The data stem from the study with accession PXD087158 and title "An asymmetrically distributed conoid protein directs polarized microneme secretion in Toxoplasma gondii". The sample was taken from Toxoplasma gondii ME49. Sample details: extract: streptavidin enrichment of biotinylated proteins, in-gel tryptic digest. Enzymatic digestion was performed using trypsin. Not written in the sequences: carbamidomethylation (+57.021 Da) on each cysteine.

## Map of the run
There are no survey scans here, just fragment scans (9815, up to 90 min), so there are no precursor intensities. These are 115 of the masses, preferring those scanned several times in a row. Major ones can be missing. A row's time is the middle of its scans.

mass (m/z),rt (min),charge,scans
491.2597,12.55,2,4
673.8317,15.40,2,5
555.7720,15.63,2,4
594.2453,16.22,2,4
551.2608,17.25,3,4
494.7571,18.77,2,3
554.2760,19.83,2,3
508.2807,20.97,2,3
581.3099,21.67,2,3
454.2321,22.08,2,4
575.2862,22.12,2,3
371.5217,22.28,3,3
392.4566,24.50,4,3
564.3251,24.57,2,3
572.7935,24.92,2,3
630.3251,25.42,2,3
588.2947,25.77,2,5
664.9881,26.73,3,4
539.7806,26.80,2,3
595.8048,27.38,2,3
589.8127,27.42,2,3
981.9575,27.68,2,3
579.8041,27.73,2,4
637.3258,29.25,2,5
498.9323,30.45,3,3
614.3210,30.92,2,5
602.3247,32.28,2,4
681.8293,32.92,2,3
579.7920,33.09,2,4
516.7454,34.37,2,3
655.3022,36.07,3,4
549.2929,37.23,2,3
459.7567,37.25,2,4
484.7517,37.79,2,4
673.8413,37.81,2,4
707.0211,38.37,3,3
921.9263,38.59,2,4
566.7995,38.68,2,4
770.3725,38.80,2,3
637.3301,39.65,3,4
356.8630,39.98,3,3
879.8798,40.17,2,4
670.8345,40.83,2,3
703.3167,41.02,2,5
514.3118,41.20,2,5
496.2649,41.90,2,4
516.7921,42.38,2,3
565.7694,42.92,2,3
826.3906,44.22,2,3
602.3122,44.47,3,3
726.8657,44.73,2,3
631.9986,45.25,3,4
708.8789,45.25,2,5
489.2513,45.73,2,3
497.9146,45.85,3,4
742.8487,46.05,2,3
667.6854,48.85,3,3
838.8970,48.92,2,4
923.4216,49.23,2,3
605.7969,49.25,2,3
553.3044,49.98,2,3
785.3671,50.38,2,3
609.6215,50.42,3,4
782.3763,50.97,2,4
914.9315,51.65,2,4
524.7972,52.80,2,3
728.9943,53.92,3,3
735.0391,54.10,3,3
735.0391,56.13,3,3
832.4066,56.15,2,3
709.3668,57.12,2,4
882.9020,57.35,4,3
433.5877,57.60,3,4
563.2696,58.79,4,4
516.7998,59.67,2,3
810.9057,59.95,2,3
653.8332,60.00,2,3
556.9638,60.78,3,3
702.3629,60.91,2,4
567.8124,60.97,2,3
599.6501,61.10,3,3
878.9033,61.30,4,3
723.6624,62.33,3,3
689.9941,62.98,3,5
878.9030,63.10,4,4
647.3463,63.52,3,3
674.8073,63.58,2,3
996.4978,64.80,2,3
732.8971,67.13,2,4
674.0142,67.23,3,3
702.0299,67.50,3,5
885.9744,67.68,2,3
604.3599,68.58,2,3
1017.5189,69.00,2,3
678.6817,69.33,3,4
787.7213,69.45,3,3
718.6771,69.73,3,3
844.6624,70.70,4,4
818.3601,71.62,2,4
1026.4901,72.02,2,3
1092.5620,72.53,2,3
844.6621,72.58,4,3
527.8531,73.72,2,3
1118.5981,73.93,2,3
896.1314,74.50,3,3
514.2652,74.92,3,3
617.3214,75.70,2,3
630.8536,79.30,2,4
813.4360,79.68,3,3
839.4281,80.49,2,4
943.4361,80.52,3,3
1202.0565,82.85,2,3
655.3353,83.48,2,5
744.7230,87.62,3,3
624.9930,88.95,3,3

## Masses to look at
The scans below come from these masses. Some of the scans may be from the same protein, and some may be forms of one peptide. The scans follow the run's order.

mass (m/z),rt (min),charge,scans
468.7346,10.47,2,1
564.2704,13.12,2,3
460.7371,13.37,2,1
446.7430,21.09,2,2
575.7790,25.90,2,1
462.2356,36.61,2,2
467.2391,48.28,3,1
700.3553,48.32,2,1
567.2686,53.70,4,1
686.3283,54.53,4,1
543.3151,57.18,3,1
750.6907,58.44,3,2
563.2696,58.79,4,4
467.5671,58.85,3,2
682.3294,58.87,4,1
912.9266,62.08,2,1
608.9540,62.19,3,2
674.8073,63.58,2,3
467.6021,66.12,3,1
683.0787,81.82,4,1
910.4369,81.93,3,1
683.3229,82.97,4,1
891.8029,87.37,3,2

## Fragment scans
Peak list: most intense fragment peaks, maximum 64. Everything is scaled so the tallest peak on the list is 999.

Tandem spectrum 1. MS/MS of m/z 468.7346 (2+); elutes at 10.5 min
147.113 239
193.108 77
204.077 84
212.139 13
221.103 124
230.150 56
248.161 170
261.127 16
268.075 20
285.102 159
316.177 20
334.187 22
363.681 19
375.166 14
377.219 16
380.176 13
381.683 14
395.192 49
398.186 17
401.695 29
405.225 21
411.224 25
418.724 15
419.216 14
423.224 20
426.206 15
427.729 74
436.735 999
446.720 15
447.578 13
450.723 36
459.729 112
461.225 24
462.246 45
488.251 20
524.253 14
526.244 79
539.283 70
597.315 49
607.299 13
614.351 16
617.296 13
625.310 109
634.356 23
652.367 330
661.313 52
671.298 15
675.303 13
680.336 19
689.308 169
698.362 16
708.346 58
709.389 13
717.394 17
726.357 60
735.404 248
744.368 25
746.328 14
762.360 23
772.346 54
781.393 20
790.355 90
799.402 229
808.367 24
Assigned peaks: 147.113 = y1 | 221.103 = b2-CH4SO | 230.150 = y2-H2O | 248.161 = y2 | 261.127 = int. M(ox)L | 285.102 = b2 | 334.187 = b3-CH4SO | 380.176 = b3-H2O | 398.186 = b3 | 405.225 = b4-CH4SO | 411.224 = y3 | 436.735 = p-CH4SO²⁺ | 459.729 = p-H2O²⁺ | 462.246 = b5-CH4SO | 526.244 = b5 | 539.283 = y5 | 625.310 = b6-CH4SO | 634.356 = y6-H2O | 652.367 = y6 | 661.313 = a6 | 671.298 = b6-H2O | 689.308 = b6 | 726.357 = b7-CH4SO | 735.404 = y7-CH4SO | 762.360 = a7 | 772.346 = b7-H2O | 781.393 = y7-H2O | 790.355 = b7 | 799.402 = y7
Match: HM(ox)LAGYTK, 99%
Protein: Acetyl-CoA carboxylase ACC1 (TGRH88_000360, A0A7J6KFZ0)

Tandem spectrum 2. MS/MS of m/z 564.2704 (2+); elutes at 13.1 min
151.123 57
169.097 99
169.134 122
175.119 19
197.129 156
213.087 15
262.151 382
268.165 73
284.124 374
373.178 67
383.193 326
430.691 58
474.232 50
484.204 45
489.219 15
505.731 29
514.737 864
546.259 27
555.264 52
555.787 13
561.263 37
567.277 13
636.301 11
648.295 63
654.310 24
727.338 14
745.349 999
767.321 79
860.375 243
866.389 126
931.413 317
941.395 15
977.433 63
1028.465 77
Assigned peaks: 169.097 = int. PA | 169.134 = a2 | 175.119 = y1 | 197.129 = b2 | 213.087 = int. DP | 262.151 = y2 | 268.165 = b3 | 284.124 = int. PAD | 373.178 = y7²⁺ | 383.193 = b4 | 430.691 = y8²⁺ | 474.232 = y4 | 484.204 = int. PSSPD | 505.731 = y10-H2O²⁺ | 514.737 = y10²⁺ | 555.264 = p-H2O²⁺ | 561.263 = y5 | 567.277 = b6 | 636.301 = b7-H2O | 648.295 = y6 | 654.310 = b7 | 727.338 = y7-H2O | 745.349 = y7 | 860.375 = y8 | 866.389 = b9 | 931.413 = y9 | 1028.465 = y10
Match: VPADPSSPDSR, 99%
Protein: Acetyl-CoA carboxylase ACC1 (TGRH88_000360, A0A7J6KFZ0)

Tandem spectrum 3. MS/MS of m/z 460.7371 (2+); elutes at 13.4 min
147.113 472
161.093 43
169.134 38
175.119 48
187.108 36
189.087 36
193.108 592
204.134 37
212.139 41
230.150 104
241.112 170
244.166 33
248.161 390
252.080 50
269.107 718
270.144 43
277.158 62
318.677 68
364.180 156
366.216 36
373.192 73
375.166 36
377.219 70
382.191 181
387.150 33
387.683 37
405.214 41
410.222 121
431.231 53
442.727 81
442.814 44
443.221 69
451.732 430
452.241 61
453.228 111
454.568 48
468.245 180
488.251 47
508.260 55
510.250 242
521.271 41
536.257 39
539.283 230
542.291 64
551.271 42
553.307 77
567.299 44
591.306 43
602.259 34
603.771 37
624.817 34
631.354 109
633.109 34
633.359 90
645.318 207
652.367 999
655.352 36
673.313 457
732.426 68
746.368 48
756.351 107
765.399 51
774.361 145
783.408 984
Against scan 1, this peptide measures about 16.00 Da lighter. The peaks in common include scan 1's y1, y2, y5 and y6. Moved by the same mass: that scan's b2 to 269.107, b3 to 382.191, b5 to 510.250, b6 to 673.313, b7 to 774.361.
Assigned peaks: 147.113 = y1 | 230.150 = y2-H2O | 241.112 = a2 | 248.161 = y2 | 269.107 = b2 | 270.144 = y5²⁺ | 364.180 = b3-H2O | 373.192 = int. MLAG | 382.191 = b3 | 387.683 = b7²⁺ | 405.214 = int. LAGY | 451.732 = p-H2O²⁺ | 453.228 = b4 | 468.245 = y4 | 510.250 = b5 | 521.271 = y5-H2O | 539.283 = y5 | 645.318 = a6 | 652.367 = y6 | 673.313 = b6 | 746.368 = a7 | 756.351 = b7-H2O | 765.399 = y7-H2O | 774.361 = b7 | 783.408 = y7
Match: HMLAGYTK, 99%
Protein: Acetyl-CoA carboxylase ACC1 (TGRH88_000360, A0A7J6KFZ0)

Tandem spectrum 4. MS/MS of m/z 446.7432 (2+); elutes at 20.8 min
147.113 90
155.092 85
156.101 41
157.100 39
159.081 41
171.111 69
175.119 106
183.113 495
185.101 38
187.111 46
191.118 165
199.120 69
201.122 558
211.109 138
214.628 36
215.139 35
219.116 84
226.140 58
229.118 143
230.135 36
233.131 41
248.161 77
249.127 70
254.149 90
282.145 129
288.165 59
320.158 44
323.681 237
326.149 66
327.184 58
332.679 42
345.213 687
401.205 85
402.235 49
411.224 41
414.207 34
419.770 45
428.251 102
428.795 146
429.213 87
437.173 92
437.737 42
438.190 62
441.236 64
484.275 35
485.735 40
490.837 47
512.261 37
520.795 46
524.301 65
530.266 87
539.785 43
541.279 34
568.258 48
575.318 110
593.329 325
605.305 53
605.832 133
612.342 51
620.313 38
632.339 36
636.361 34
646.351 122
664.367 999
Assigned peaks: 147.113 = y1 | 171.111 = int. VA | 201.122 = a2 | 211.109 = b2-H2O | 214.628 = y4-H2O²⁺ | 229.118 = b2 | 248.161 = y2 | 282.145 = b3-H2O | 288.165 = y5-H2O²⁺ | 320.158 = int. AFT | 323.681 = y6-H2O²⁺ | 345.213 = y3 | 428.251 = y4-H2O | 429.213 = b4-H2O | 437.737 = p-H2O²⁺ | 530.266 = b5-H2O | 575.318 = y5-H2O | 593.329 = y5 | 646.351 = y6-H2O | 664.367 = y6
Match: EVAFTPTK, 99%
Protein: Acetyl-CoA carboxylase ACC1 (TGRH88_000360, A0A7J6KFZ0)

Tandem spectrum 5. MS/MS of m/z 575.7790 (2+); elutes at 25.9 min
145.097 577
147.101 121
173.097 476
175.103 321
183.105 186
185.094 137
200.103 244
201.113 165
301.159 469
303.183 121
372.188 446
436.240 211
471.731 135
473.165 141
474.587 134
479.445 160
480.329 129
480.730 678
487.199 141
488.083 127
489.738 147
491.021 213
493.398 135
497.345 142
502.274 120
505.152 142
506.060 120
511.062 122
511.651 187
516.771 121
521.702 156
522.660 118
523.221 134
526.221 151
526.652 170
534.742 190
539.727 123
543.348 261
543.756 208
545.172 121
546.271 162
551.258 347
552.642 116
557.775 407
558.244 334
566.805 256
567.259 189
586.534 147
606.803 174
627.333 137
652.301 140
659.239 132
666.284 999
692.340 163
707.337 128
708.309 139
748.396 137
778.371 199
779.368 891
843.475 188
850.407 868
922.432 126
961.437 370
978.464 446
Assigned peaks: 145.097 = a2 | 372.188 = b4 | 480.730 = y8-H2O²⁺ | 489.738 = y8²⁺ | 551.258 = y4 | 666.284 = y5 | 779.368 = y6 | 850.407 = y7 | 961.437 = y8-NH3 | 978.464 = y8
Match: TAQAIN(deam)DFNR, 95%
Protein: Acetyl-CoA carboxylase ACC1 (TGRH88_000360, A0A7J6KFZ0)

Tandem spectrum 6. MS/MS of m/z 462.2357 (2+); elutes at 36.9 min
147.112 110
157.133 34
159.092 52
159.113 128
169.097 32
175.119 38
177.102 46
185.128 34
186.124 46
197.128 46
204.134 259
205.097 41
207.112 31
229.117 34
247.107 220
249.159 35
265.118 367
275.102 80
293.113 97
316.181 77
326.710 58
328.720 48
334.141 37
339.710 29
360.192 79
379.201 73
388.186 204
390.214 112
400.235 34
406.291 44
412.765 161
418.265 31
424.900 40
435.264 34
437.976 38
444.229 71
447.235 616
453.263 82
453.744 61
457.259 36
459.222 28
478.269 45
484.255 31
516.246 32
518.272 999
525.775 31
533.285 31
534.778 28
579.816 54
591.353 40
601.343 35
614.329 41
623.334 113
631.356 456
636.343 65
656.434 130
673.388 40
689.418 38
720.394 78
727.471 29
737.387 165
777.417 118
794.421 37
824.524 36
Assigned peaks: 147.112 = y1 | 157.133 = int. LA-CO | 159.092 = imm. W | 185.128 = int. LA | 186.124 = y2-H2O | 204.134 = y2 | 265.118 = a2 | 275.102 = b2-H2O | 293.113 = b2 | 316.181 = y6²⁺ | 388.186 = b3-H2O | 390.214 = y3 | 447.235 = y4 | 459.222 = b4-H2O | 516.246 = b5-H2O | 518.272 = y5 | 614.329 = y6-NH3 | 631.356 = y6 | 794.421 = y7
Match: EYLAGWGK, 99%
Protein: Acetyl-CoA carboxylase ACC1 (TGRH88_000360, A0A7J6KFZ0)

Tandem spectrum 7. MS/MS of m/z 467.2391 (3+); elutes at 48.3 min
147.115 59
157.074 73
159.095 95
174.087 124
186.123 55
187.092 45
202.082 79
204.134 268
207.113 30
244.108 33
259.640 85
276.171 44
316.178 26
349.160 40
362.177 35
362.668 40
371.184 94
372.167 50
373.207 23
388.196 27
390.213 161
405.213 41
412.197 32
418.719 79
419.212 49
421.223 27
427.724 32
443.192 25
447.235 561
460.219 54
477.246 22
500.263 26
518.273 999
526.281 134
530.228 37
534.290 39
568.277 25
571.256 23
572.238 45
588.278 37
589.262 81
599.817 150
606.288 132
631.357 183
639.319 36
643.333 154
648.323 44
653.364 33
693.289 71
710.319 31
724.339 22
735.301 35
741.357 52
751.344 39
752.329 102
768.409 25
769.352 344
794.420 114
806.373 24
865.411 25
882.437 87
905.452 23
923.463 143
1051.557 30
Relative to scan 6, this peptide measures about 476.24 Da heavier. Shared peaks include that scan's y1, y2, y3, y4, y5, y6, y6²⁺ and y7. Moved by the same mass: scan 6's b2 to 769.352 (b6 here).
Assigned peaks: 147.115 = y1 | 174.087 = a2 | 186.123 = y2-H2O | 202.082 = b2 | 204.134 = y2 | 244.108 = int. GW | 259.640 = y5²⁺ | 276.171 = int. FK | 316.178 = y6²⁺ | 372.167 = int. AGWG | 390.213 = y3 | 405.213 = int. FKE | 447.235 = y4 | 460.219 = b4-NH3 | 477.246 = b4 | 518.273 = y5 | 526.281 = y9²⁺ | 534.290 = int. KEYL | 568.277 = int. FKEY | 588.278 = b5-H2O | 589.262 = b5-NH3 | 599.817 = y10²⁺ | 606.288 = b5 | 631.357 = y6 | 643.333 = y11²⁺ | 741.357 = a6 | 751.344 = b6-H2O | 752.329 = b6-NH3 | 769.352 = b6 | 794.420 = y7 | 865.411 = b7-NH3 | 882.437 = b7 | 905.452 = y8-H2O | 923.463 = y8 | 1051.557 = y9
Match: NSFKEYLAGWGK, 99%
Protein: Acetyl-CoA carboxylase ACC1 (TGRH88_000360, A0A7J6KFZ0)

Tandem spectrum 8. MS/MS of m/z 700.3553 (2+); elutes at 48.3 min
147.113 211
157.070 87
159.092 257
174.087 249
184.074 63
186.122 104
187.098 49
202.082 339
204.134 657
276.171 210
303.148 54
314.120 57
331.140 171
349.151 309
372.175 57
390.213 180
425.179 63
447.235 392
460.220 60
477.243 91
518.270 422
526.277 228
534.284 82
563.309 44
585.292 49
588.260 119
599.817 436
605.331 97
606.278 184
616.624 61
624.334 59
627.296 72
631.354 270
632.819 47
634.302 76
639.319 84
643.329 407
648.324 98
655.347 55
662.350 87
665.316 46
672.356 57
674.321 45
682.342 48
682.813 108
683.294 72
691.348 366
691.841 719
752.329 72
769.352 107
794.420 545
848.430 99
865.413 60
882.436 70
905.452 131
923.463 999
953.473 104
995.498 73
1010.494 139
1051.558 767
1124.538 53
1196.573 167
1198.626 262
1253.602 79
Same neutral mass as scan 7, in a different charge state and at about the same time. Shared peaks include scan 7's y5, y6, y7, y8, y9, y9²⁺, y10²⁺ and y11²⁺.
Assigned peaks: 147.113 = y1 | 159.092 = imm. W | 174.087 = a2 | 184.074 = b2-H2O | 186.122 = y2-H2O | 202.082 = b2 | 204.134 = y2 | 276.171 = int. FK | 331.140 = b3-H2O | 349.151 = b3 | 390.213 = y3 | 447.235 = y4 | 460.220 = b4-NH3 | 477.243 = b4 | 518.270 = y5 | 526.277 = y9²⁺ | 599.817 = y10²⁺ | 627.296 = b11²⁺ | 631.354 = y6 | 643.329 = y11²⁺ | 691.348 = p-H2O²⁺ | 691.841 = p-NH3²⁺ | 752.329 = b6-NH3 | 769.352 = b6 | 794.420 = y7 | 865.413 = b7-NH3 | 882.436 = b7 | 905.452 = y8-H2O | 923.463 = y8 | 953.473 = b8 | 1010.494 = b9 | 1051.558 = y9 | 1196.573 = b10 | 1198.626 = y10 | 1253.602 = b11
Match: NSFKEYLAGWGK, 99%
Protein: Acetyl-CoA carboxylase ACC1 (TGRH88_000360, A0A7J6KFZ0)

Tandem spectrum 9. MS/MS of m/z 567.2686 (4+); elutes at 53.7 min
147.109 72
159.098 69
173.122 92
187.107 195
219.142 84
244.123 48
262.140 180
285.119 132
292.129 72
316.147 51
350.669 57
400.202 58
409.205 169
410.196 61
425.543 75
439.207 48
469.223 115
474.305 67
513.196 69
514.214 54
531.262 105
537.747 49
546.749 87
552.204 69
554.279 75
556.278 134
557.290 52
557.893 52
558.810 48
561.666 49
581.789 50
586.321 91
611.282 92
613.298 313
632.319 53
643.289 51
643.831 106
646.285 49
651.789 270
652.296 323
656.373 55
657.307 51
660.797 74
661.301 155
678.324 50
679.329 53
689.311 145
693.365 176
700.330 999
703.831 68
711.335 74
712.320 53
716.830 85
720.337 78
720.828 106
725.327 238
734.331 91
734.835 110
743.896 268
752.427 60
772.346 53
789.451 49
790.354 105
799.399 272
Assigned peaks: 187.107 = int. VS | 262.140 = y2 | 292.129 = int. AGY | 350.669 = y6²⁺ | 400.202 = y7²⁺ | 409.205 = y3 | 469.223 = b4 | 556.278 = y4 | 613.298 = y5 | 651.789 = b12-H2O²⁺ | 652.296 = b12-H2O²⁺ isotope | 660.797 = b12²⁺ | 689.311 = b6 | 700.330 = y6 | 725.327 = b13-H2O²⁺ | 734.331 = b13²⁺ | 734.835 = b13²⁺ isotope | 772.346 = b7-H2O | 790.354 = b7 | 799.399 = y7
Match: HM(ox)LAGYTKEDGTFVSGFFDK, 99%
Protein: Acetyl-CoA carboxylase ACC1 (TGRH88_000360, A0A7J6KFZ0)

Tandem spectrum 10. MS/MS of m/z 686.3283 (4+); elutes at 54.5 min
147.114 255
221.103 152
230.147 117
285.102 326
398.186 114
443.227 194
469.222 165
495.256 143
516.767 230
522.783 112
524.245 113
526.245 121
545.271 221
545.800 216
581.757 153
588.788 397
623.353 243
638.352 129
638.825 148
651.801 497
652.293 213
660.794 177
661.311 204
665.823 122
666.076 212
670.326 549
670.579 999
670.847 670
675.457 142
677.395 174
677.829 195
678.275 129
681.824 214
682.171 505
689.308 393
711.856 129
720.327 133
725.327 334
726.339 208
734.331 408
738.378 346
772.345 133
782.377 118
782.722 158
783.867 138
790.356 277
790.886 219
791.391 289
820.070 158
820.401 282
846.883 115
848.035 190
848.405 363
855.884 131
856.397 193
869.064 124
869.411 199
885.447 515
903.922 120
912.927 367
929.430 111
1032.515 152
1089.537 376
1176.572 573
Compared with scan 9, the neutral mass is about 476.24 Da heavier. Shared peaks include that scan's b4, b6, b7, b12²⁺ and b13²⁺. Shifted by that mass: that scan's y2 to 738.378 (y6 here), y3 to 885.447 (y7 here), y4 to 1032.515 (y8 here), y5 to 1089.537 (y9 here), y6 to 1176.572 (y10 here).
Assigned peaks: 147.114 = y1 | 221.103 = b2-CH4SO | 285.102 = b2 | 398.186 = b3 | 443.227 = y7²⁺ | 469.222 = b4 | 495.256 = y4 | 516.767 = y8²⁺ | 524.245 = b9²⁺ | 526.245 = b5 | 545.271 = y9²⁺ | 588.788 = y10²⁺ | 623.353 = y5 | 660.794 = b12²⁺ | 661.311 = a6 | 670.326 = p-CH4SO⁴⁺ | 670.579 = p-CH4SO⁴⁺ isotope | 681.824 = p-H2O⁴⁺ | 689.308 = b6 | 711.856 = y12²⁺ | 725.327 = b13-H2O²⁺ | 734.331 = b13²⁺ | 738.378 = y6 | 772.345 = b7-H2O | 782.377 = y21³⁺ | 783.867 = b14²⁺ | 790.356 = b7 | 790.886 = y14²⁺ | 791.391 = y14²⁺ isotope | 820.070 = y22³⁺ | 820.401 = y22³⁺ isotope | 846.883 = b16-H2O²⁺ | 848.405 = y15²⁺ | 885.447 = y7 | 903.922 = y16-H2O²⁺ | 912.927 = y16²⁺ | 929.430 = b17²⁺ | 1032.515 = y8 | 1089.537 = y9 | 1176.572 = y10
Match: HM(ox)LAGYTKEDGTFVSGFFDKNSFK, 99%
Protein: Acetyl-CoA carboxylase ACC1 (TGRH88_000360, A0A7J6KFZ0)

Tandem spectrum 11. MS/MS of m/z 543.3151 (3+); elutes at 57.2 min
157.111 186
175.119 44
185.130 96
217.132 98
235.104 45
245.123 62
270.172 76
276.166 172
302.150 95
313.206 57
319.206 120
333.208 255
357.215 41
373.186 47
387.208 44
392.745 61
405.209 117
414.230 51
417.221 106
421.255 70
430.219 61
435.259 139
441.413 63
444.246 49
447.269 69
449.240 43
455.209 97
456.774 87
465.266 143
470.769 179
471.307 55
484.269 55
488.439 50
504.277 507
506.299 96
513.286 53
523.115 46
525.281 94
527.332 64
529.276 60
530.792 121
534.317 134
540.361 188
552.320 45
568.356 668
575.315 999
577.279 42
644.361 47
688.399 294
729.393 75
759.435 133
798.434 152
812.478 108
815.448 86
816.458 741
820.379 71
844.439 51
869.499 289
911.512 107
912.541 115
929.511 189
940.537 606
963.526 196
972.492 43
Assigned peaks: 175.119 = y1 | 185.130 = int. AI | 276.166 = y2 | 302.150 = int. PFG | 333.208 = b7²⁺ | 373.186 = int. PFGA | 405.209 = y3 | 470.769 = b10²⁺ | 504.277 = y4 | 530.792 = y10²⁺ | 540.361 = a6 | 568.356 = b6 | 575.315 = y5 | 644.361 = y13²⁺ | 688.399 = y6 | 759.435 = y7 | 812.478 = b8 | 816.458 = y8 | 869.499 = b9 | 912.541 = a10 | 940.537 = b10 | 963.526 = y9
Match: ARLGGIPFGAIAVETR, 99%
Protein: Acetyl-CoA carboxylase ACC1 (TGRH88_000360, A0A7J6KFZ0)

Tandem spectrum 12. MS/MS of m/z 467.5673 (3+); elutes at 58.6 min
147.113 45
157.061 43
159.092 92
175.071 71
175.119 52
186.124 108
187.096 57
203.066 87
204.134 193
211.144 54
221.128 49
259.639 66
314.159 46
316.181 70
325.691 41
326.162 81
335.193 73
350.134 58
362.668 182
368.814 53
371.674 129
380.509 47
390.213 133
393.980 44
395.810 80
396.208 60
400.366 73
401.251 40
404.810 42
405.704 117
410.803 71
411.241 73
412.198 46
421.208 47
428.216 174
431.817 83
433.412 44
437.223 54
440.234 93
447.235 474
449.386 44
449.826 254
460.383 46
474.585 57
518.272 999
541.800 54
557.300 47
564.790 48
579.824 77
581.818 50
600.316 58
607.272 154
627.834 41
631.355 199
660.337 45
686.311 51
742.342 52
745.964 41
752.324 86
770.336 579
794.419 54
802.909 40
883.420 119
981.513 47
Against scan 8, this peptide measures about 0.98 Da heavier. Recurring here: that scan's y1, y2, y3, y4, y5, y6 and y7. Shifted by that mass: that scan's b2 to 203.066, b3 to 350.134, b6 to 770.336, b7 to 883.420.
Assigned peaks: 147.113 = y1 | 159.092 = imm. W | 175.071 = a2 | 186.124 = y2-H2O | 187.096 = y3-NH3²⁺ | 203.066 = b2 | 204.134 = y2 | 259.639 = y5²⁺ | 316.181 = y6²⁺ | 350.134 = b3 | 390.213 = y3 | 421.208 = int. KEY | 447.235 = y4 | 518.272 = y5 | 607.272 = b5 | 631.355 = y6 | 742.342 = a6 | 752.324 = b6-H2O | 770.336 = b6 | 794.419 = y7 | 883.420 = b7
Match: N(deam)SFKEYLAGWGK, 98%
Protein: Acetyl-CoA carboxylase ACC1 (TGRH88_000360, A0A7J6KFZ0)

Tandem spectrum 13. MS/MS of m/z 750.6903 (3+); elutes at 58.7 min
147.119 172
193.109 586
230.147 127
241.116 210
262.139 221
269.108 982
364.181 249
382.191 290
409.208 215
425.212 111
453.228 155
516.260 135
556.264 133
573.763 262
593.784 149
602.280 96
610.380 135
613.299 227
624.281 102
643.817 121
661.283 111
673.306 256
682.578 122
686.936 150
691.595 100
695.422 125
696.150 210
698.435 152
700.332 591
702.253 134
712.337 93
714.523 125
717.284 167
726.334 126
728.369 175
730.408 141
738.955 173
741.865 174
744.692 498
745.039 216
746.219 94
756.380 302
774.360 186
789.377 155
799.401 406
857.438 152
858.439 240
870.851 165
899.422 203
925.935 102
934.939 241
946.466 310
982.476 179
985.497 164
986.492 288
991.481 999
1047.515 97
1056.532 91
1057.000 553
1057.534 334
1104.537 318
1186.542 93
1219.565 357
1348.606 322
Against scan 9, the neutral mass is about 16.00 Da lighter. Shared peaks include that scan's y2, y3, y5, y6 and y7. Shifted by that mass, divided by the ion's charge: that scan's b4 to 453.228, b6 to 673.306, b7 to 774.360, b13²⁺ to 726.334.
Assigned peaks: 262.139 = y2 | 269.108 = b2 | 364.181 = b3-H2O | 382.191 = b3 | 409.208 = y3 | 453.228 = b4 | 573.763 = b10²⁺ | 602.280 = b11²⁺ | 613.299 = y5 | 673.306 = b6 | 700.332 = y6 | 726.334 = b13²⁺ | 744.692 = p-H2O³⁺ | 774.360 = b7 | 789.377 = y14²⁺ | 799.401 = y7 | 899.422 = y16²⁺ | 925.935 = y17-H2O²⁺ | 934.939 = y17²⁺ | 946.466 = y8 | 982.476 = y18-H2O²⁺ | 991.481 = y18²⁺ | 1047.515 = y9 | 1057.000 = y19²⁺ | 1104.537 = y10 | 1219.565 = y11 | 1348.606 = y12
Match: HMLAGYTKEDGTFVSGFFDK, 99%
Protein: Acetyl-CoA carboxylase ACC1 (TGRH88_000360, A0A7J6KFZ0)

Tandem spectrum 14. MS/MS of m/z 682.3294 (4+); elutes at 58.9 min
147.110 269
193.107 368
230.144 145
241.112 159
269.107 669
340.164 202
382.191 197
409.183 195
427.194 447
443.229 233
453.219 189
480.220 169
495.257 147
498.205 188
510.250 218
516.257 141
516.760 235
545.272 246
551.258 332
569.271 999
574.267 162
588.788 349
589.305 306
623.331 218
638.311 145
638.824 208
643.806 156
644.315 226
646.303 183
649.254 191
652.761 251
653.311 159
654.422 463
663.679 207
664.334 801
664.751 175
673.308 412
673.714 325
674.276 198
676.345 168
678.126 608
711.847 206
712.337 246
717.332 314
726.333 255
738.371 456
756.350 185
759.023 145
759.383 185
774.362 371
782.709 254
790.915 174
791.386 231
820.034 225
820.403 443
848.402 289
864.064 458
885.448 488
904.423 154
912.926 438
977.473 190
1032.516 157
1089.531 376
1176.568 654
Against scan 10, this peptide measures about 16.00 Da lighter. Shared peaks include scan 10's y8²⁺, y9, y9²⁺, y10, y10²⁺, y12²⁺, y15²⁺ and y16²⁺. Shifted by that mass: scan 10's b2 to 269.107, b3 to 382.191, b5 to 510.250, b6 to 673.308, b7 to 774.362.
Assigned peaks: 147.110 = y1 | 241.112 = a2 | 269.107 = b2 | 382.191 = b3 | 443.229 = y7²⁺ | 495.257 = y4 | 510.250 = b5 | 516.257 = b9²⁺ | 516.760 = y8²⁺ | 545.272 = y9²⁺ | 588.788 = y10²⁺ | 643.806 = b12-H2O²⁺ | 673.308 = b6 | 711.847 = y12²⁺ | 717.332 = b13-H2O²⁺ | 726.333 = b13²⁺ | 738.371 = y6 | 756.350 = b7-H2O | 774.362 = b7 | 782.709 = b21³⁺ | 848.402 = y15²⁺ | 885.448 = y7 | 904.423 = y16-NH3²⁺ | 912.926 = y16²⁺ | 1032.516 = y8 | 1089.531 = y9 | 1176.568 = y10
Match: HMLAGYTKEDGTFVSGFFDKNSFK, 99%
Protein: Acetyl-CoA carboxylase ACC1 (TGRH88_000360, A0A7J6KFZ0)

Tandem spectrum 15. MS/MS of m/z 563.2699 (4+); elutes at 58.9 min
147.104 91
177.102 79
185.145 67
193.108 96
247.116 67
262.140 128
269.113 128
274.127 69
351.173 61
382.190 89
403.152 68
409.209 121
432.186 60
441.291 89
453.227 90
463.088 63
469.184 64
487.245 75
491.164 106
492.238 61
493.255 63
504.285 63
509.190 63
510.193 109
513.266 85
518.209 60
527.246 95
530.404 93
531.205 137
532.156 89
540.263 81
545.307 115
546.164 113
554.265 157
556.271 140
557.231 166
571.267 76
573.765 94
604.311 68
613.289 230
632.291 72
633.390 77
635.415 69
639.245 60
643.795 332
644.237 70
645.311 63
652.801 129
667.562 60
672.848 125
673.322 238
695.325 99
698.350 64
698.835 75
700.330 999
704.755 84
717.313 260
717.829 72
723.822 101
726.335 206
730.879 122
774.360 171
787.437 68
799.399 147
The same neutral mass as scan 13, in a different charge state and at about the same time. The peaks in common include that scan's b4, b7, b10²⁺, b13²⁺, y2, y3, y6 and y7.
Assigned peaks: 262.140 = y2 | 382.190 = b3 | 409.209 = y3 | 453.227 = b4 | 492.238 = b5-H2O | 556.271 = y4 | 573.765 = b10²⁺ | 643.795 = b12-H2O²⁺ | 652.801 = b12²⁺ | 700.330 = y6 | 726.335 = b13²⁺ | 774.360 = b7 | 799.399 = y7
Match: HMLAGYTKEDGTFVSGFFDK, 99%
Protein: Acetyl-CoA carboxylase ACC1 (TGRH88_000360, A0A7J6KFZ0)

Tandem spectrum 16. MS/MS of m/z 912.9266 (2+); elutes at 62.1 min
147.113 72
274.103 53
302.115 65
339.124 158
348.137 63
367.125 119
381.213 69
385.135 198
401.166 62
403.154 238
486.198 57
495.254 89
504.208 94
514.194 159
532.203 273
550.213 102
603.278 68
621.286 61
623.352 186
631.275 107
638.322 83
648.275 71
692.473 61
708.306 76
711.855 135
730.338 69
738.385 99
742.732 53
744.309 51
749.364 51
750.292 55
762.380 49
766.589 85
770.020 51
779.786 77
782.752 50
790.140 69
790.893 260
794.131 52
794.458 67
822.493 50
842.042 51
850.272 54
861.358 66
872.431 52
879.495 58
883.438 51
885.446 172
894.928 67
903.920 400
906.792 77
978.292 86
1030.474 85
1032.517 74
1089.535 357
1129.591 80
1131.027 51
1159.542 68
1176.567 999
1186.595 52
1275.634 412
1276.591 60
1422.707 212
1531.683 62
Relative to scan 14, the neutral mass is about 901.45 Da lighter. Shared peaks include scan 14's y1, y4, y6, y7, y8, y9, y10 and y12²⁺.
Assigned peaks: 147.113 = y1 | 274.103 = a3 | 381.213 = y3 | 385.135 = b4-H2O | 495.254 = y4 | 532.203 = b5-H2O | 550.213 = b5 | 623.352 = y5 | 631.275 = b6-H2O | 638.322 = y11²⁺ | 711.855 = y12²⁺ | 738.385 = y6 | 762.380 = y13²⁺ | 790.893 = y14²⁺ | 885.446 = y7 | 903.920 = p-H2O²⁺ | 1032.517 = y8 | 1089.535 = y9 | 1159.542 = y10-NH3 | 1176.567 = y10 | 1275.634 = y11 | 1422.707 = y12 | 1531.683 = b14
Match: EDGTFVSGFFDKNSFK, 99%
Protein: Acetyl-CoA carboxylase ACC1 (TGRH88_000360, A0A7J6KFZ0)

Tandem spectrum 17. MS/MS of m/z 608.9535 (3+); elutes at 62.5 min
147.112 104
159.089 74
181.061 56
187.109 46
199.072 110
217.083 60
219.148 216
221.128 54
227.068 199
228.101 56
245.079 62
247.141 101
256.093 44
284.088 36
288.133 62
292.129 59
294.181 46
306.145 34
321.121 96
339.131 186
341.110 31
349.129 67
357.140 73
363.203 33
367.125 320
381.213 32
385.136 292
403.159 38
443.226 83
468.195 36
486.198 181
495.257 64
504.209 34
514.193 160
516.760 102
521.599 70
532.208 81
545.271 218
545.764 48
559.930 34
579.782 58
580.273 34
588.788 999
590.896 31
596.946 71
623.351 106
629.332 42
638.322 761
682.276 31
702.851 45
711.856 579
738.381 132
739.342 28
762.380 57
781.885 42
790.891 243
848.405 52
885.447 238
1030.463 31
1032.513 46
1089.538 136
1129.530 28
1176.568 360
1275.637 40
Same neutral mass as scan 16, at another charge and at about the same time. Recurring here: scan 16's y8, y9, y10, y11, y11²⁺, y12²⁺, y13²⁺ and y14²⁺.
Assigned peaks: 147.112 = y1 | 187.109 = int. VS | 217.083 = a2 | 227.068 = b2-H2O | 245.079 = b2 | 284.088 = b3-H2O | 288.133 = int. GTF-H2O | 292.129 = int. SGF | 294.181 = y2 | 306.145 = int. GTF | 363.203 = y3-H2O | 381.213 = y3 | 385.136 = b4-H2O | 443.226 = y7²⁺ | 495.257 = y4 | 516.760 = y8²⁺ | 532.208 = b5-H2O | 545.271 = y9²⁺ | 579.782 = y10-H2O²⁺ | 580.273 = y10-NH3²⁺ | 588.788 = y10²⁺ | 623.351 = y5 | 638.322 = y11²⁺ | 702.851 = y12-H2O²⁺ | 711.856 = y12²⁺ | 738.381 = y6 | 762.380 = y13²⁺ | 781.885 = y14-H2O²⁺ | 790.891 = y14²⁺ | 848.405 = y15²⁺ | 885.447 = y7 | 1032.513 = y8 | 1089.538 = y9 | 1176.568 = y10 | 1275.637 = y11
Match: EDGTFVSGFFDKNSFK, 99%
Protein: Acetyl-CoA carboxylase ACC1 (TGRH88_000360, A0A7J6KFZ0)

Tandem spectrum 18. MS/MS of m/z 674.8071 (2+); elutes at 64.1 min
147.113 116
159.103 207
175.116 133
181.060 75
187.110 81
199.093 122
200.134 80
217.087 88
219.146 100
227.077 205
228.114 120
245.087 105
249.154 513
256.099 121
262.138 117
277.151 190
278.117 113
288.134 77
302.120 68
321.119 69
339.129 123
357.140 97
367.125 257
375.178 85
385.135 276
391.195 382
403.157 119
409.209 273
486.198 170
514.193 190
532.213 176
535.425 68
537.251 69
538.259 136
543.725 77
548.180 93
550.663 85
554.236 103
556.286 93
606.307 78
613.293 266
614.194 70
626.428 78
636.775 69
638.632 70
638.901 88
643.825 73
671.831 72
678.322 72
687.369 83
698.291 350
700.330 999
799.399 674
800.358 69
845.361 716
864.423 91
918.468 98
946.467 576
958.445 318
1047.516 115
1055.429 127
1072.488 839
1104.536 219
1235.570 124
Compared with scan 16, the neutral mass is about 476.24 Da lighter. Recurring here: scan 16's y1. Shifted by that mass: scan 16's y7 to 409.209 (y3 here), y9 to 613.293 (y5 here), y10 to 700.330 (y6 here), y11 to 799.399 (y7 here), y12 to 946.467 (y8 here).
Assigned peaks: 147.113 = y1 | 262.138 = y2 | 385.135 = b4-H2O | 391.195 = y3-H2O | 409.209 = y3 | 613.293 = y5 | 700.330 = y6 | 799.399 = y7 | 946.467 = y8 | 1047.516 = y9 | 1104.536 = y10
Match: EDGTFVSGFFDK, 99%
Protein: Acetyl-CoA carboxylase ACC1 (TGRH88_000360, A0A7J6KFZ0)
Looks chimeric with: LYNLFCESFR/2 at m/z 674.82, with 538.259 = y4 | 698.291 = y5 | 845.361 = y6 | 958.445 = y7 | 1072.488 = y8

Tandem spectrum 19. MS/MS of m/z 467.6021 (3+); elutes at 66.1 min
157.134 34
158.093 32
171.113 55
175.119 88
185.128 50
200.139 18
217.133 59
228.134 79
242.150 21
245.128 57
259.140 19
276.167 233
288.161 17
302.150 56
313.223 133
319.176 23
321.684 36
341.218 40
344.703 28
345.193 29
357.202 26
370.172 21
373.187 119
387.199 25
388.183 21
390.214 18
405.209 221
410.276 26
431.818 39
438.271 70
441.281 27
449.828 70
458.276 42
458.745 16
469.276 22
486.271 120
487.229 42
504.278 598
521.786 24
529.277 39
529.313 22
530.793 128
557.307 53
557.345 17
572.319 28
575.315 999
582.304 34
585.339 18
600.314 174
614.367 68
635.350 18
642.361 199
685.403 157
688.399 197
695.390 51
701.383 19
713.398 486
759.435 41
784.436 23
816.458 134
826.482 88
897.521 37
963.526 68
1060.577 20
Relative to scan 11, this peptide measures about 227.14 Da lighter. Shared peaks include that scan's y3, y4, y5, y6, y7, y8, y9 and y10²⁺. Moved by the same mass: that scan's b6 to 341.218 (b4 here), b8 to 585.339 (b6 here), b9 to 642.361 (b7 here), b10 to 713.398 (b8 here).
Assigned peaks: 157.134 = int. AI-CO | 158.093 = y1-NH3 | 171.113 = b2 | 175.119 = y1 | 185.128 = int. AI | 200.139 = a3 | 217.133 = int. PF-CO | 228.134 = b3 | 242.150 = int. GAI | 245.128 = int. PF | 259.140 = y2-NH3 | 276.167 = y2 | 288.161 = y5²⁺ | 302.150 = int. PFG | 313.223 = a4 | 341.218 = b4 | 344.703 = y6²⁺ | 373.187 = int. PFGA | 387.199 = y3-H2O | 388.183 = y3-NH3 | 405.209 = y3 | 410.276 = a5 | 438.271 = b5 | 486.271 = y4-H2O | 504.278 = y4 | 521.786 = y10-H2O²⁺ | 530.793 = y10²⁺ | 557.307 = y5-H2O | 557.345 = a6 | 575.315 = y5 | 585.339 = b6 | 614.367 = a7 | 635.350 = y13-H2O²⁺ | 642.361 = b7 | 685.403 = a8 | 688.399 = y6 | 695.390 = b8-H2O | 713.398 = b8 | 759.435 = y7 | 816.458 = y8 | 826.482 = b9 | 897.521 = b10 | 963.526 = y9 | 1060.577 = y10
Match: LGGIPFGAIAVETR, 99%
Protein: Acetyl-CoA carboxylase ACC1 (TGRH88_000360, A0A7J6KFZ0)

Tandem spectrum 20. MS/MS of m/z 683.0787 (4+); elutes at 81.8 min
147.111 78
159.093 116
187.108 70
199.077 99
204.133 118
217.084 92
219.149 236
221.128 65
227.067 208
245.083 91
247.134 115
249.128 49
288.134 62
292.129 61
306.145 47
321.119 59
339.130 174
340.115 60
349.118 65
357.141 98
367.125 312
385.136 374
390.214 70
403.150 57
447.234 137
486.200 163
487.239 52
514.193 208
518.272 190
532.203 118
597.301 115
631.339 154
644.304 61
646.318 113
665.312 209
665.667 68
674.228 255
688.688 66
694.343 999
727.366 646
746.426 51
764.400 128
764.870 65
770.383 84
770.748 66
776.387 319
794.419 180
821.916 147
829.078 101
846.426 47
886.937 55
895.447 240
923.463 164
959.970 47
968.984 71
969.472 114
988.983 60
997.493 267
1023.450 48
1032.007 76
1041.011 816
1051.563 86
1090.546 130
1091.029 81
Against scan 17, the neutral mass is about 904.45 Da heavier. Shared peaks include scan 17's y1. Moved by the same mass, divided by the ion's charge: that scan's y7²⁺ to 895.447 (y15²⁺ here), y8²⁺ to 968.984 (y16²⁺ here), y9²⁺ to 997.493 (y17²⁺ here), y10²⁺ to 1041.011 (y18²⁺ here), y11²⁺ to 1090.546 (y19²⁺ here).
Assigned peaks: 147.111 = y1 | 159.093 = imm. W | 187.108 = y2-NH3 | 204.133 = y2 | 217.084 = a2 | 227.067 = b2-H2O | 288.134 = int. GTF-H2O | 292.129 = int. SGF | 306.145 = int. GTF | 385.136 = b4-H2O | 390.214 = y3 | 403.150 = b4 | 447.234 = y4 | 518.272 = y5 | 532.203 = b5-H2O | 597.301 = y15³⁺ | 646.318 = y16³⁺ | 694.343 = y18³⁺ | 727.366 = y19³⁺ | 764.400 = y13²⁺ | 776.387 = y20³⁺ | 794.419 = y7 | 821.916 = y14²⁺ | 829.078 = y22³⁺ | 886.937 = y15-NH3²⁺ | 895.447 = y15²⁺ | 923.463 = y8 | 959.970 = y16-H2O²⁺ | 968.984 = y16²⁺ | 988.983 = y17-NH3²⁺ | 997.493 = y17²⁺ | 1032.007 = y18-H2O²⁺ | 1041.011 = y18²⁺ | 1051.563 = y9 | 1090.546 = y19²⁺
Match: EDGTFVSGFFDKNSFKEYLAGWGK, 99%
Protein: Acetyl-CoA carboxylase ACC1 (TGRH88_000360, A0A7J6KFZ0)

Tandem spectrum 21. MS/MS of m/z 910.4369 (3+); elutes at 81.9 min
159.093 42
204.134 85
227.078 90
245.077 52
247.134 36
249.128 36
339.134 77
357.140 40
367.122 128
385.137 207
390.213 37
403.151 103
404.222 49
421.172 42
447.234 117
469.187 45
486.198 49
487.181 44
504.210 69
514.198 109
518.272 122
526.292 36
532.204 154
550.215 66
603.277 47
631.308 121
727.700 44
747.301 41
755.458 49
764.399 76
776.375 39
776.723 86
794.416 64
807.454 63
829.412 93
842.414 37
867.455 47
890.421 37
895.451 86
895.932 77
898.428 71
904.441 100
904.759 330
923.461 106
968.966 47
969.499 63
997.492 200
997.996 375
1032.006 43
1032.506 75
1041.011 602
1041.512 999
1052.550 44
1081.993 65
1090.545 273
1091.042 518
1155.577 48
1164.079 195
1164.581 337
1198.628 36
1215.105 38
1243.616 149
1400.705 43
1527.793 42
Same neutral mass as scan 20, in a different charge state and at about the same time. Recurring here: that scan's y5, y7, y8, y13²⁺, y15²⁺, y17²⁺, y18²⁺ and y19²⁺.
Assigned peaks: 159.093 = imm. W | 204.134 = y2 | 245.077 = b2 | 385.137 = b4-H2O | 390.213 = y3 | 403.151 = b4 | 421.172 = int. DGTF | 447.234 = y4 | 518.272 = y5 | 532.204 = b5-H2O | 550.215 = b5 | 764.399 = y13²⁺ | 794.416 = y7 | 895.451 = y15²⁺ | 904.759 = p-NH3³⁺ | 923.461 = y8 | 997.492 = y17²⁺ | 997.996 = y17²⁺ isotope | 1032.006 = y18-H2O²⁺ | 1032.506 = y18-NH3²⁺ | 1041.011 = y18²⁺ | 1041.512 = y18²⁺ isotope | 1090.545 = y19²⁺ | 1091.042 = y19²⁺ isotope | 1164.079 = y20²⁺ | 1164.581 = y20²⁺ isotope | 1198.628 = y10 | 1527.793 = y13
Match: EDGTFVSGFFDKNSFKEYLAGWGK, 99%
Protein: Acetyl-CoA carboxylase ACC1 (TGRH88_000360, A0A7J6KFZ0)

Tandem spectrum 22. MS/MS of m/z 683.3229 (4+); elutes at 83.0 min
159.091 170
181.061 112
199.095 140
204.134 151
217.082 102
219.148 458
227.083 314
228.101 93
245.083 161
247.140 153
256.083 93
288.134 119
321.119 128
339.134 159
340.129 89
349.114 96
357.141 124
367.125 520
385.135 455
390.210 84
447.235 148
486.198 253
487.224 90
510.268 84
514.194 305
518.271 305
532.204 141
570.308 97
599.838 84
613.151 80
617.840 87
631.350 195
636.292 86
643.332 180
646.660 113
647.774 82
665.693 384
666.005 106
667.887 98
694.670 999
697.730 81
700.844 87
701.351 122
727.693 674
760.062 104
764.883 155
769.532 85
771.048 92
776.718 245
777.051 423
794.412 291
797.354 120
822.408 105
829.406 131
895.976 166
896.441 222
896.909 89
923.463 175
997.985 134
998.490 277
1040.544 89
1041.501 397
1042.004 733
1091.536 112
Compared with scan 21, the neutral mass is about 0.97 Da heavier. Shared peaks include that scan's y2, y3, y4, y5, y7 and y8. Moved by the same mass, divided by the ion's charge: scan 21's y17²⁺ to 997.985, y18²⁺ to 1041.501.
Assigned peaks: 159.091 = imm. W | 204.134 = y2 | 217.082 = a2 | 385.135 = b4-H2O | 390.210 = y3 | 447.235 = y4 | 510.268 = y13³⁺ | 518.271 = y5 | 532.204 = b5-H2O | 631.350 = y6 | 643.332 = y11²⁺ | 646.660 = y16³⁺ | 694.670 = y18³⁺ | 700.844 = y12²⁺ | 701.351 = y12²⁺ isotope | 727.693 = y19³⁺ | 776.718 = y20³⁺ | 777.051 = y20³⁺ isotope | 794.412 = y7 | 822.408 = y14²⁺ | 829.406 = y22³⁺ | 923.463 = y8 | 997.985 = y17²⁺ | 998.490 = y17²⁺ isotope | 1041.501 = y18²⁺ | 1042.004 = y18²⁺ isotope
Match: EDGTFVSGFFDKN(deam)SFKEYLAGWGK, 98%
Protein: Acetyl-CoA carboxylase ACC1 (TGRH88_000360, A0A7J6KFZ0)

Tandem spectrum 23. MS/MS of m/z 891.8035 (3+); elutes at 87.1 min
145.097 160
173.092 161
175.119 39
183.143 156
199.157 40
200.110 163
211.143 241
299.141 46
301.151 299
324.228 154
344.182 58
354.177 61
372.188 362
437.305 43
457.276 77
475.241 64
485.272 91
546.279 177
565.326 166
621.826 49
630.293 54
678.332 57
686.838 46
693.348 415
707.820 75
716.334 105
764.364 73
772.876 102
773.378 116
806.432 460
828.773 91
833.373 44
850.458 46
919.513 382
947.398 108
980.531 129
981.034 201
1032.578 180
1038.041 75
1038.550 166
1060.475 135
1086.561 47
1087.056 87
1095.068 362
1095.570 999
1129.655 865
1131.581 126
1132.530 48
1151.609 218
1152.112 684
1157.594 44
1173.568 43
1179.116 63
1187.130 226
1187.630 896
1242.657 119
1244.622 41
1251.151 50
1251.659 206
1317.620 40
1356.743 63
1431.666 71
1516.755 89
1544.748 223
Assigned peaks: 145.097 = a2 | 173.092 = b2 | 175.119 = y1 | 211.143 = int. LP | 301.151 = b3 | 324.228 = int. LPL | 354.177 = b4-H2O | 372.188 = b4 | 457.276 = a5 | 475.241 = y3 | 485.272 = b5 | 546.279 = y4 | 565.326 = y9²⁺ | 693.348 = y5 | 707.820 = b13-NH3²⁺ | 716.334 = b13²⁺ | 764.364 = b14-NH3²⁺ | 772.876 = b14²⁺ | 773.378 = b14²⁺ isotope | 806.432 = y6 | 919.513 = y7 | 980.531 = y16²⁺ | 981.034 = y16²⁺ isotope | 1038.041 = y17²⁺ | 1038.550 = y17²⁺ isotope | 1086.561 = y18-NH3²⁺ | 1087.056 = y18-NH3²⁺ isotope | 1095.068 = y18²⁺ | 1129.655 = y9 | 1151.609 = y19²⁺ | 1187.130 = y20²⁺ | 1251.151 = y21²⁺ | 1317.620 = b12 | 1431.666 = b13 | 1516.755 = a14 | 1544.748 = b14
Match: TAQAINDFNRGENLPLIIFANWR, 99%
Protein: Acetyl-CoA carboxylase ACC1 (TGRH88_000360, A0A7J6KFZ0)

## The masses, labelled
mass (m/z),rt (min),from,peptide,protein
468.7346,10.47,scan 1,HM(ox)LAGYTK,Acetyl-CoA carboxylase ACC1 (A0A7J6KFZ0)
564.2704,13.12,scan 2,VPADPSSPDSR,Acetyl-CoA carboxylase ACC1 (A0A7J6KFZ0)
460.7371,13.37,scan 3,HMLAGYTK,Acetyl-CoA carboxylase ACC1 (A0A7J6KFZ0)
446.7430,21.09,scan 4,EVAFTPTK,Acetyl-CoA carboxylase ACC1 (A0A7J6KFZ0)
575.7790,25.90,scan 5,TAQAIN(deam)DFNR,Acetyl-CoA carboxylase ACC1 (A0A7J6KFZ0)
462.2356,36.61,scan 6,EYLAGWGK,Acetyl-CoA carboxylase ACC1 (A0A7J6KFZ0)
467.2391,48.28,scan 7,NSFKEYLAGWGK,Acetyl-CoA carboxylase ACC1 (A0A7J6KFZ0)
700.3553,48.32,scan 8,NSFKEYLAGWGK,Acetyl-CoA carboxylase ACC1 (A0A7J6KFZ0)
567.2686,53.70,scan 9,HM(ox)LAGYTKEDGTFVSGFFDK,Acetyl-CoA carboxylase ACC1 (A0A7J6KFZ0)
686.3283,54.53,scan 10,HM(ox)LAGYTKEDGTFVSGFFDKNSFK,Acetyl-CoA carboxylase ACC1 (A0A7J6KFZ0)
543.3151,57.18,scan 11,ARLGGIPFGAIAVETR,Acetyl-CoA carboxylase ACC1 (A0A7J6KFZ0)
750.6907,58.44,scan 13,HMLAGYTKEDGTFVSGFFDK,Acetyl-CoA carboxylase ACC1 (A0A7J6KFZ0)
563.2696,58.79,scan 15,HMLAGYTKEDGTFVSGFFDK,Acetyl-CoA carboxylase ACC1 (A0A7J6KFZ0)
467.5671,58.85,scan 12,N(deam)SFKEYLAGWGK,Acetyl-CoA carboxylase ACC1 (A0A7J6KFZ0)
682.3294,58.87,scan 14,HMLAGYTKEDGTFVSGFFDKNSFK,Acetyl-CoA carboxylase ACC1 (A0A7J6KFZ0)
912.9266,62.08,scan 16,EDGTFVSGFFDKNSFK,Acetyl-CoA carboxylase ACC1 (A0A7J6KFZ0)
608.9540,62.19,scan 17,EDGTFVSGFFDKNSFK,Acetyl-CoA carboxylase ACC1 (A0A7J6KFZ0)
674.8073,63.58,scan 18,EDGTFVSGFFDK,Acetyl-CoA carboxylase ACC1 (A0A7J6KFZ0)
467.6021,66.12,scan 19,LGGIPFGAIAVETR,Acetyl-CoA carboxylase ACC1 (A0A7J6KFZ0)
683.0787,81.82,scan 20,EDGTFVSGFFDKNSFKEYLAGWGK,Acetyl-CoA carboxylase ACC1 (A0A7J6KFZ0)
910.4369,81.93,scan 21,EDGTFVSGFFDKNSFKEYLAGWGK,Acetyl-CoA carboxylase ACC1 (A0A7J6KFZ0)
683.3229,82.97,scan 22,EDGTFVSGFFDKN(deam)SFKEYLAGWGK,Acetyl-CoA carboxylase ACC1 (A0A7J6KFZ0)
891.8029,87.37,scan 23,TAQAINDFNRGENLPLIIFANWR,Acetyl-CoA carboxylase ACC1 (A0A7J6KFZ0)

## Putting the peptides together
- Scans 1, 2, 3, 4, 5, 6, 7, 8, 9, 10, 11, 12, 13, 14, 15, 16, 17, 18, 19, 20, 21, 22 and 23: 14 peptides of Acetyl-CoA carboxylase ACC1 (TGRH88_000360, A0A7J6KFZ0). These scans cover residues 2206-2213, 2220-2251, 2258-2273, 2279-2289 and 2308-2330 of its 2600 residues.